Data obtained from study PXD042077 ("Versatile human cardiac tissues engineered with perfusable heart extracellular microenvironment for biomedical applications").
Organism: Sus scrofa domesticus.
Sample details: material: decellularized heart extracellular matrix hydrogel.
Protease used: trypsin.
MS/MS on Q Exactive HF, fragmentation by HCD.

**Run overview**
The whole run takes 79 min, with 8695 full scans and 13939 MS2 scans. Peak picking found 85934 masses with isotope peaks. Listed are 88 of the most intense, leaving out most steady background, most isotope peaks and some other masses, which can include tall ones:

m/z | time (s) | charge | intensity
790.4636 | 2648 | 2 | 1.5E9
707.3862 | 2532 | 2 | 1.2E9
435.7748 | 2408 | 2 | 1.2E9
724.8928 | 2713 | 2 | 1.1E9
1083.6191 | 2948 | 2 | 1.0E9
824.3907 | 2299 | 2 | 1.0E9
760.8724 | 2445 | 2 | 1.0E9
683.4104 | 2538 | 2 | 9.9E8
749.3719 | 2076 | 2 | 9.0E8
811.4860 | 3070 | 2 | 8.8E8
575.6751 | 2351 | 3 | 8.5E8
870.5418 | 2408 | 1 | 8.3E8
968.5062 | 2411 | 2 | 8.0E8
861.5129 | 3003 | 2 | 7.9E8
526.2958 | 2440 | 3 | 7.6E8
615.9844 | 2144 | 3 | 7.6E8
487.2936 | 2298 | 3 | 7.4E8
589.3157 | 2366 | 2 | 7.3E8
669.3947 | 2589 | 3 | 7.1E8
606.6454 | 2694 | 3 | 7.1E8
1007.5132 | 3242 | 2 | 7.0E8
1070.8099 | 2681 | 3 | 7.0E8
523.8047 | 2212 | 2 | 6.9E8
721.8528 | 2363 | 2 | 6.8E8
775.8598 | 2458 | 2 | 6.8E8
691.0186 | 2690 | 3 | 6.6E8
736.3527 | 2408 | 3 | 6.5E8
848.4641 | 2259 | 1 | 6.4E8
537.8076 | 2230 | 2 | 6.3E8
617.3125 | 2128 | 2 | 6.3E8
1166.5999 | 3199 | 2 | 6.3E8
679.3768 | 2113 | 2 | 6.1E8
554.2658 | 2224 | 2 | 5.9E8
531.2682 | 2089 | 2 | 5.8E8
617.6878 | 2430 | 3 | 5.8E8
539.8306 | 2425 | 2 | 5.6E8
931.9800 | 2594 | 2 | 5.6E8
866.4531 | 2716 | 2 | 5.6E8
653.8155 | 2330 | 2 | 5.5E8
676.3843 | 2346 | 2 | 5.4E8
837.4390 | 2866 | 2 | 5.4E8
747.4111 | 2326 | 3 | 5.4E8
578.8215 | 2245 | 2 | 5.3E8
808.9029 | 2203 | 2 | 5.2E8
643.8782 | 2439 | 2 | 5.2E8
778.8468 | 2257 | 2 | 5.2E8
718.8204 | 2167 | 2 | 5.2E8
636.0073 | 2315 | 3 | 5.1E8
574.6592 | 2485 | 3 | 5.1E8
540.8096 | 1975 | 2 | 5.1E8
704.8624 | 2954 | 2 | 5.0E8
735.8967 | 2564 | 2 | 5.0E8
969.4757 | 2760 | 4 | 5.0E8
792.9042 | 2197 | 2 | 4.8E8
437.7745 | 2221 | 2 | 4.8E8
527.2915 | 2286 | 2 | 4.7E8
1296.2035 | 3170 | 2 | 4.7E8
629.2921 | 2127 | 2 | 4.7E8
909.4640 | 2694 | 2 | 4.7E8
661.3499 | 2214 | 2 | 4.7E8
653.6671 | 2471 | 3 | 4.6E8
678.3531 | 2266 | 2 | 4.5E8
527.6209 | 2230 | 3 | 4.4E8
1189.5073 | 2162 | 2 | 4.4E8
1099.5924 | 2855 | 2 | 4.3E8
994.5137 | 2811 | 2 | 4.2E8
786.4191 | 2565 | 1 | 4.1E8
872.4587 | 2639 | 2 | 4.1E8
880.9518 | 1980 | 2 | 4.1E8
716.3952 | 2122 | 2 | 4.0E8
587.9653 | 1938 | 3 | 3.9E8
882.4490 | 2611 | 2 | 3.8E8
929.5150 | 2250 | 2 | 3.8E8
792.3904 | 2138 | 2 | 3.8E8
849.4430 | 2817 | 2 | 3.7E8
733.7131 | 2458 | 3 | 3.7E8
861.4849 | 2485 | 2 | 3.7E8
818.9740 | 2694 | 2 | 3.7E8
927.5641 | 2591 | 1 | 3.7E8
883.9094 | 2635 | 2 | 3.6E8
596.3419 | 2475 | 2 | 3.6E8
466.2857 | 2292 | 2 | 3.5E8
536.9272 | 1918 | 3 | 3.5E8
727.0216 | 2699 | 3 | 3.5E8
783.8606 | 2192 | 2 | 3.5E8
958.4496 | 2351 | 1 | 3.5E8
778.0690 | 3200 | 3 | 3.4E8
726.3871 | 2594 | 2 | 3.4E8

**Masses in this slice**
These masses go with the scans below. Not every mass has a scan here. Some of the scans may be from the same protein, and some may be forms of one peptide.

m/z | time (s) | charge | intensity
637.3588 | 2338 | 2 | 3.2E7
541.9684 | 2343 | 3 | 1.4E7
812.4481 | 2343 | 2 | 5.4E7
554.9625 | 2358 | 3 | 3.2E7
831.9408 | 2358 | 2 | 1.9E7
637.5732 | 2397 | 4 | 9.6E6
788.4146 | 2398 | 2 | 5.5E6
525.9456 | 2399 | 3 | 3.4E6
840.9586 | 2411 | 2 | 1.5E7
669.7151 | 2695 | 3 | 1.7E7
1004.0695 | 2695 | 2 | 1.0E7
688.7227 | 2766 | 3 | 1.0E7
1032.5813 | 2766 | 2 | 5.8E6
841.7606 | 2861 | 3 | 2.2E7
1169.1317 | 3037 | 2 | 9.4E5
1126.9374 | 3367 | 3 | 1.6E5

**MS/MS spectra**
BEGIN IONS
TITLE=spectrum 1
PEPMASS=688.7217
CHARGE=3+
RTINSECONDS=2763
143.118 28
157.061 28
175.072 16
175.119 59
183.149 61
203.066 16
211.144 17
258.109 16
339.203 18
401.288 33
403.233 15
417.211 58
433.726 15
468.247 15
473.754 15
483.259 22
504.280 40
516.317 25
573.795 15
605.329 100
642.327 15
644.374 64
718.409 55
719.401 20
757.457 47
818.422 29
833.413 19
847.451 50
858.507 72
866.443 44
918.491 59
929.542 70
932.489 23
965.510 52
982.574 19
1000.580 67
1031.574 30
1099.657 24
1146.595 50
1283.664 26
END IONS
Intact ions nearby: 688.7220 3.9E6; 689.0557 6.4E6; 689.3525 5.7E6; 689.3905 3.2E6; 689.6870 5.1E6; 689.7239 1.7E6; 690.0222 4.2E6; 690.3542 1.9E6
Top hit: (cam)-LKQEYFVVAATLQDIIR
Match confidence: about even
Lower-ranked matches: none in contention
Protein: Alpha-1,4 glucan phosphorylase (A0A8D2C2H4), if the peptide is right
Identified fragments: 143.118: a1, 175.119: y1, 258.109: int(QE), 401.288: y3, 433.726: b6++, 483.259: b7++, 516.317: y4, 644.374: y5, 757.457: y6, 858.507: y7, 866.443: b6, 929.542: y8, 965.510: b7, 982.574: y9-H2O, 1000.580: y9, 1099.657: y10

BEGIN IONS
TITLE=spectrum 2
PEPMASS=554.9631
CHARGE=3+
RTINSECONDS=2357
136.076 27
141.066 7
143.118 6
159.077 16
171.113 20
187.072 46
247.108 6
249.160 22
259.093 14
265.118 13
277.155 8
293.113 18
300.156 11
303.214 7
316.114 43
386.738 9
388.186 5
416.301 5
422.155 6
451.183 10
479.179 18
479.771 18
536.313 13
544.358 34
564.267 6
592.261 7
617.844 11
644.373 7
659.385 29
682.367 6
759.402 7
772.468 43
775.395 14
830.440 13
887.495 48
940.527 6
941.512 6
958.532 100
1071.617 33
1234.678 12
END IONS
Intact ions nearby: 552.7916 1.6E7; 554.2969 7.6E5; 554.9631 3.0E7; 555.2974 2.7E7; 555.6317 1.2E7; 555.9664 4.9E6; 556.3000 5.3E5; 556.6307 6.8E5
Top hit: IGEEYIADLDQLRK
Match confidence: almost certain
Lower-ranked matches: none in contention
Protein: Alpha-1,4 glucan phosphorylase (A0A8D2C2H4)
Identified fragments: 136.076: Imm-Y, 143.118: a2, 159.077: int(GE-CO), 171.113: b2, 187.072: int(GE), 249.160: int(YI-CO), 259.093: int(EE), 265.118: int(EY-CO), 277.155: int(YI), 293.113: int(EY), 300.156: b3, 303.214: y2, 316.114: int(GEE), 386.738: y6++, 416.301: y3, 422.155: int(EEY), 479.179: int(GEEY), 479.771: y8++, 536.313: y9++, 544.358: y4, 564.267: a5, 592.261: b5, 617.844: y10++, 659.385: y5, 682.367: y11++, 772.468: y6, 775.395: y13++, 887.495: y7, 940.527: y8-H2O, 941.512: y8-NH3, 958.532: y8, 1071.617: y9, 1234.678: y10

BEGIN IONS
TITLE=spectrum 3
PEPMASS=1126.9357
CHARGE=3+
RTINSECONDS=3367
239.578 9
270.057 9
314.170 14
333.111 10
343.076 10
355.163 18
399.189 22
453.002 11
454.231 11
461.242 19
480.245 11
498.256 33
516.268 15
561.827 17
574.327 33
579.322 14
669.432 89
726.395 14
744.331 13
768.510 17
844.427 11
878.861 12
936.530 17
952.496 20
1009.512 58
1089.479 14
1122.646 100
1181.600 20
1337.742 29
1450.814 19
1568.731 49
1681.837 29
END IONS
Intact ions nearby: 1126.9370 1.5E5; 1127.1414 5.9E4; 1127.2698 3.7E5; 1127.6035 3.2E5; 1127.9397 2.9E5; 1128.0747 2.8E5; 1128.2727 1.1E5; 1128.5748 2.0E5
Top hit: DLSTVVSQELEC(cam)VNQIIISQPQEVPAQLLK
Match confidence: about even
Lower-ranked matches: none in contention
Protein: Microtubule-actin cross-linking factor 1 (A0A4X1VUN3), if the peptide is right
Identified fragments: 355.163: int(PQE), 399.189: b4-H2O, 454.231: int(PQEV), 498.256: b5-H2O, 516.268: b5, 561.827: y10++, 669.432: y6, 768.510: y7, 1122.646: y10, 1337.742: y12, 1450.814: y13

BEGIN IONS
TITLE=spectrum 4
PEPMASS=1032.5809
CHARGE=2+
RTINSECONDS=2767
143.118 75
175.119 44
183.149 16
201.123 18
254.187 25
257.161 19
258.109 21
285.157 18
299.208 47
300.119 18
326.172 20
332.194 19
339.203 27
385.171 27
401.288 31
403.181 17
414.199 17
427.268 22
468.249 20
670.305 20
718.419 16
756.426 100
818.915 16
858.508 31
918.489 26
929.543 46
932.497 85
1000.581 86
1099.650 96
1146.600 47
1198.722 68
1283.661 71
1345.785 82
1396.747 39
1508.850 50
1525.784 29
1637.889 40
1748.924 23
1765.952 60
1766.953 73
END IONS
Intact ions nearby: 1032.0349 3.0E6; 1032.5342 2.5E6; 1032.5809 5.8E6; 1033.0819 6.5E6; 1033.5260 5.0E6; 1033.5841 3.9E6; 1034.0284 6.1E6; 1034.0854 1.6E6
Top hit: (cam)-LKQEYFVVAATLQDIIR
Match confidence: more likely than not
Lower-ranked matches: none in contention
Protein: Alpha-1,4 glucan phosphorylase (A0A8D2C2H4), if the peptide is right
Identified fragments: 143.118: a1, 175.119: y1, 257.161: int(KQ), 258.109: int(QE), 299.208: b2, 401.288: y3, 427.268: b3, 858.508: y7, 929.543: y8, 1000.581: y9, 1099.650: y10, 1198.722: y11, 1345.785: y12, 1508.850: y13, 1637.889: y14, 1748.924: y15-NH3, 1765.952: y15, 1766.953: y15 isotope

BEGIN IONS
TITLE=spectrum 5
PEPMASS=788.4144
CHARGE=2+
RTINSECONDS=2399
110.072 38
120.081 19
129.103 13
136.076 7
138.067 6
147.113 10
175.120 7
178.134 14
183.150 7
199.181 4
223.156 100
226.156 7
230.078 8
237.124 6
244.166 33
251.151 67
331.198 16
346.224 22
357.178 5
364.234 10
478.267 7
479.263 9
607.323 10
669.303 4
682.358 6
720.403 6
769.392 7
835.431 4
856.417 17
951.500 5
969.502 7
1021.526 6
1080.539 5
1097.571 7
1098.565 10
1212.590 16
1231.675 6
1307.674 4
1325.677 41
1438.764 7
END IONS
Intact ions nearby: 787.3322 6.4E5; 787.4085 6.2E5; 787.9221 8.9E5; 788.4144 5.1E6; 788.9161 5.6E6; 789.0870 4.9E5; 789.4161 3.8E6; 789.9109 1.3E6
Top hit: HIIDQLSSGFFSPK
Match confidence: almost certain
Lower-ranked matches: none in contention
Protein: Alpha-1,4 glucan phosphorylase (A0A8D2C2H4)
Identified fragments: 110.072: Imm-H, 120.081: Imm-F, 129.103: y1-H2O, 147.113: y1, 223.156: a2, 226.156: y2-H2O, 244.166: y2, 251.151: b2, 331.198: y3, 346.224: b3-H2O, 357.178: int(IDQ), 364.234: b3, 478.267: y4, 479.263: b4, 607.323: b5, 682.358: y6, 720.403: b6, 769.392: y7, 856.417: y8, 951.500: b9, 969.502: y9, 1080.539: b10-H2O, 1097.571: y10, 1098.565: b10, 1212.590: y11, 1307.674: y12-H2O, 1325.677: y12, 1438.764: y13

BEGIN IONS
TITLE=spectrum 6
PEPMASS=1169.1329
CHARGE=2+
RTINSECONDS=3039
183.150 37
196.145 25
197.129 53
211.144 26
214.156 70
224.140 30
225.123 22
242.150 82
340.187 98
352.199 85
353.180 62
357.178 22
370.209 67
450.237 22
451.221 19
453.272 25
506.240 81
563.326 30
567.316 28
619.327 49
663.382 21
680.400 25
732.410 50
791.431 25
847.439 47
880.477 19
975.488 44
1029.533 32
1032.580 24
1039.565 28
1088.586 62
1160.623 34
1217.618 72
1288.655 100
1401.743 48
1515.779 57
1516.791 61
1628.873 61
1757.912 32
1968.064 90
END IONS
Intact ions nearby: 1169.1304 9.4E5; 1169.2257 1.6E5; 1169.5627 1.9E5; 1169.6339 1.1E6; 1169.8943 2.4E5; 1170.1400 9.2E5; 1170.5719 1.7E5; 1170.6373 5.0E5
Top hit: QIQPLELNLAELQDLLC(cam)QAK
Match confidence: almost certain
Lower-ranked matches: none in contention
Protein: Microtubule-actin cross-linking factor 1 (A0A4X1VUN3)
Identified fragments: 183.150: int(PL-CO), 211.144: int(PL), 214.156: a2, 224.140: b2-H2O, 225.123: b2-NH3, 242.150: b2, 340.187: int(PLE), 352.199: b3-H2O, 353.180: b3-NH3, 357.178: int(ELN), 370.209: b3, 450.237: b4-NH3, 453.272: int(PLEL), 506.240: y4, 563.326: b5-NH3, 567.316: int(PLELN), 619.327: y5, 680.400: int(PLELNL), 732.410: y6, 847.439: y7, 975.488: y8, 1032.580: b9-NH3, 1039.565: y18-H2O++, 1088.586: y9, 1160.623: precursor-NH3++, 1217.618: y10, 1288.655: y11, 1401.743: y12, 1515.779: y13, 1516.791: y13 isotope, 1628.873: y14, 1757.912: y15, 1968.064: y17

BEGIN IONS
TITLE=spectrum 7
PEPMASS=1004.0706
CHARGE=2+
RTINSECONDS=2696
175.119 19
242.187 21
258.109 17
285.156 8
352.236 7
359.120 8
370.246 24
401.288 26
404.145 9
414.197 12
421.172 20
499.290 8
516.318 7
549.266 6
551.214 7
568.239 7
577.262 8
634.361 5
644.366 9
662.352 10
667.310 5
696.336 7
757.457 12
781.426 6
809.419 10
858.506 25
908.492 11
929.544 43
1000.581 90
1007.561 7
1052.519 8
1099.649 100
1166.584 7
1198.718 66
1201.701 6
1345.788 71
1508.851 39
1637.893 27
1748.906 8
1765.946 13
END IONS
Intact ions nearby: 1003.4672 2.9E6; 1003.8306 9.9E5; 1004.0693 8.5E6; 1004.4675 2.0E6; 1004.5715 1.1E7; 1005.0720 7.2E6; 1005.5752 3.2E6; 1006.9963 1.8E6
Top hit: LKQEYFVVAATLQDIIR
Match confidence: almost certain
Lower-ranked matches: none in contention
Protein: Alpha-1,4 glucan phosphorylase (A0A8D2C2H4)
Identified fragments: 175.119: y1, 242.187: b2, 258.109: int(QE), 352.236: b3-H2O, 370.246: b3, 401.288: y3, 421.172: int(QEY), 499.290: b4, 516.318: y4, 549.266: int(KQEY), 568.239: int(QEYF), 634.361: a5, 662.352: b5, 757.457: y6, 781.426: a6, 809.419: b6, 858.506: y7, 908.492: b7, 929.544: y8, 1000.581: y9, 1007.561: b8, 1099.649: y10, 1198.718: y11, 1345.788: y12, 1508.851: y13, 1637.893: y14, 1765.946: y15

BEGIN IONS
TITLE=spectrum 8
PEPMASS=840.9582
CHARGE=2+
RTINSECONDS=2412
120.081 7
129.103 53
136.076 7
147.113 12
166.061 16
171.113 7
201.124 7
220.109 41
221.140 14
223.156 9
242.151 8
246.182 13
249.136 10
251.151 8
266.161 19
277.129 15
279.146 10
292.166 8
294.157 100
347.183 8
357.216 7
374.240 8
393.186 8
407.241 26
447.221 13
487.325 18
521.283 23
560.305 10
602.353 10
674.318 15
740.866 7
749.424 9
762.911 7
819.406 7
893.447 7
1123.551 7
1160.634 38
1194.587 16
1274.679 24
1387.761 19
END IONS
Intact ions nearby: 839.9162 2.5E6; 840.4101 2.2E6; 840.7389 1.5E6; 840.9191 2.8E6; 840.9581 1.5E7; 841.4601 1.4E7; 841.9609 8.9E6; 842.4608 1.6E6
Top hit: (cam)-VHINPNSLFDIQVK
Match confidence: more likely than not
Lower-ranked matches: VH(cam)INPNSLFDIQVK (less likely)
Same sequence; the site is what is uncertain.
Protein: Alpha-1,4 glucan phosphorylase (A0A8D2C2H4)
Identified fragments, taking the likeliest candidate: 120.081: Imm-F, 129.103: a1, 147.113: y1, 201.124: int(SL), 223.156: int(HI-CO), 242.151: int(IQ), 246.182: y2, 251.151: int(HI), 266.161: a2, 294.157: b2, 357.216: y3-NH3, 374.240: y3, 407.241: b3, 487.325: y4, 521.283: b4, 602.353: y5, 674.318: int(PNSLFD), 749.424: y6, 762.911: y13++, 819.406: b7, 1160.634: y10, 1194.587: b10, 1274.679: y11, 1387.761: y12

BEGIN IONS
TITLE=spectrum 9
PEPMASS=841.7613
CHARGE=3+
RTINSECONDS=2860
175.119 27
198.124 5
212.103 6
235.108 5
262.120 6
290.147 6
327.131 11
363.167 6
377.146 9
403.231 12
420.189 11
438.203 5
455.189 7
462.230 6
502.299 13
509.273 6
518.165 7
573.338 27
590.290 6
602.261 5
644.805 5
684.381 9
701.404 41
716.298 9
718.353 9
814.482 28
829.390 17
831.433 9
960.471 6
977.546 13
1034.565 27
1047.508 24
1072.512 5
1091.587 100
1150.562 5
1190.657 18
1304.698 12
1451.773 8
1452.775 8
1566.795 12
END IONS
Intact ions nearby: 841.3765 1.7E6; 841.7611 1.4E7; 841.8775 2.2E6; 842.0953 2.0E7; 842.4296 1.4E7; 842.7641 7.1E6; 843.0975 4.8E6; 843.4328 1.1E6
Top hit: (cam)-APNDFNLKDFNVGGYIQAVLDR
Match confidence: more likely than not
Lower-ranked matches: none in contention
Protein: Alpha-1,4 glucan phosphorylase (A0A8D2C2H4), if the peptide is right
Identified fragments: 175.119: y1, 198.124: a2, 212.103: int(PN), 262.120: int(FN), 290.147: y2, 327.131: int(PND), 377.146: int(NDF), 403.231: y3, 455.189: b4, 502.299: y4, 509.273: y9-NH3++, 573.338: y5, 602.261: b5, 701.404: y6, 716.298: b6, 814.482: y7, 829.390: b7, 977.546: y8, 1034.565: y9, 1072.512: b9, 1091.587: y10, 1190.657: y11, 1304.698: y12, 1451.773: y13, 1452.775: y13 isotope, 1566.795: y14

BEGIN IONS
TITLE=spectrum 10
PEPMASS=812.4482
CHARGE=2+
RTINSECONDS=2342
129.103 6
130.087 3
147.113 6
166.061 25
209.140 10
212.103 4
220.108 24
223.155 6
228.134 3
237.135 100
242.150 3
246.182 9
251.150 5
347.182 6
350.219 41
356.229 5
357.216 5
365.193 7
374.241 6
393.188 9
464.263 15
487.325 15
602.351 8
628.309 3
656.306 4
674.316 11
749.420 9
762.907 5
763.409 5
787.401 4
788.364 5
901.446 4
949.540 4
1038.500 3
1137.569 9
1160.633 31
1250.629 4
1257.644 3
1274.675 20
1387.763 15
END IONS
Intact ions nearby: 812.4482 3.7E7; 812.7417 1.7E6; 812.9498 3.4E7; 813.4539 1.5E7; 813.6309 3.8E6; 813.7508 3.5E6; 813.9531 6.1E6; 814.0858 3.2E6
Top hit: VHINPNSLFDIQVK
Match confidence: almost certain
Lower-ranked matches: none in contention
Protein: Alpha-1,4 glucan phosphorylase (A0A8D2C2H4)
Identified fragments: 129.103: y1-H2O, 130.087: y1-NH3, 147.113: y1, 209.140: a2, 212.103: int(NP), 223.155: int(HI-CO), 228.134: int(IN), 237.135: b2, 242.150: int(IQ), 246.182: y2, 251.150: int(HI), 350.219: b3, 356.229: y3-H2O, 357.216: y3-NH3, 365.193: int(HIN), 374.241: y3, 464.263: b4, 487.325: y4, 602.351: y5, 674.316: int(PNSLFD), 749.420: y6, 762.907: y13++, 763.409: y13++ isotope, 949.540: y8, 1137.569: b10, 1160.633: y10, 1257.644: y11-NH3, 1274.675: y11, 1387.763: y12

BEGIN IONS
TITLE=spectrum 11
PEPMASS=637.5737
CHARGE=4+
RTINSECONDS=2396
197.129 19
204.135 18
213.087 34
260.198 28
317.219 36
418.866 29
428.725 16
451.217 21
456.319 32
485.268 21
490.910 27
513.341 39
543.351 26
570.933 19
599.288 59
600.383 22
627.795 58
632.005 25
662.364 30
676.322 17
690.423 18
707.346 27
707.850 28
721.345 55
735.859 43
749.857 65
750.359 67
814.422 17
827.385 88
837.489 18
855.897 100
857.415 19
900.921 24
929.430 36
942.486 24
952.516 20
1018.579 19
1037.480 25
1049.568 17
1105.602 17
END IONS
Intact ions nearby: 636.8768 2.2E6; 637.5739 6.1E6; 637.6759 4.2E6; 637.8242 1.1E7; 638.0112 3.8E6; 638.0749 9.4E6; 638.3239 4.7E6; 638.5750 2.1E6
Top hit: none found

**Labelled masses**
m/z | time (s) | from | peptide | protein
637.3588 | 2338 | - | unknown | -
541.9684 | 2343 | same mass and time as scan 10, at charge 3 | VHINPNSLFDIQVK | Alpha-1,4 glucan phosphorylase (A0A8D2C2H4)
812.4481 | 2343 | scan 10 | VHINPNSLFDIQVK | Alpha-1,4 glucan phosphorylase (A0A8D2C2H4)
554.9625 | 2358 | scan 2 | IGEEYIADLDQLRK | Alpha-1,4 glucan phosphorylase (A0A8D2C2H4)
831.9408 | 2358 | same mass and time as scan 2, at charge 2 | IGEEYIADLDQLRK | Alpha-1,4 glucan phosphorylase (A0A8D2C2H4)
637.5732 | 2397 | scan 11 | unknown | -
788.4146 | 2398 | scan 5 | HIIDQLSSGFFSPK | Alpha-1,4 glucan phosphorylase (A0A8D2C2H4)
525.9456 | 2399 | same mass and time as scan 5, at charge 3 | HIIDQLSSGFFSPK | Alpha-1,4 glucan phosphorylase (A0A8D2C2H4)
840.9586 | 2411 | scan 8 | (cam)-VHINPNSLFDIQVK (site uncertain) | Alpha-1,4 glucan phosphorylase (A0A8D2C2H4)
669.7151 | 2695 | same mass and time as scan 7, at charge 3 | LKQEYFVVAATLQDIIR | Alpha-1,4 glucan phosphorylase (A0A8D2C2H4)
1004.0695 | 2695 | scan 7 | LKQEYFVVAATLQDIIR | Alpha-1,4 glucan phosphorylase (A0A8D2C2H4)
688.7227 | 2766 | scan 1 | (cam)-LKQEYFVVAATLQDIIR (uncertain) | Alpha-1,4 glucan phosphorylase (A0A8D2C2H4), if the peptide is right
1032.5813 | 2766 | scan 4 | (cam)-LKQEYFVVAATLQDIIR (uncertain) | Alpha-1,4 glucan phosphorylase (A0A8D2C2H4), if the peptide is right
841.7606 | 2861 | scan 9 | (cam)-APNDFNLKDFNVGGYIQAVLDR (uncertain) | Alpha-1,4 glucan phosphorylase (A0A8D2C2H4), if the peptide is right
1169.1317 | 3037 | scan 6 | QIQPLELNLAELQDLLC(cam)QAK | Microtubule-actin cross-linking factor 1 (A0A4X1VUN3)
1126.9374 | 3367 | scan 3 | DLSTVVSQELEC(cam)VNQIIISQPQEVPAQLLK (uncertain) | Microtubule-actin cross-linking factor 1 (A0A4X1VUN3), if the peptide is right

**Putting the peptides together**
- Scans 2, 5, 7, 8 and 10: 4 peptides of Alpha-1,4 glucan phosphorylase (A0A8D2C2H4). These scans cover residues 821-837, 1035-1048, 1083-1096 and 1268-1281 of its 1369 residues. Scans 1, 4 and 9 may belong here too.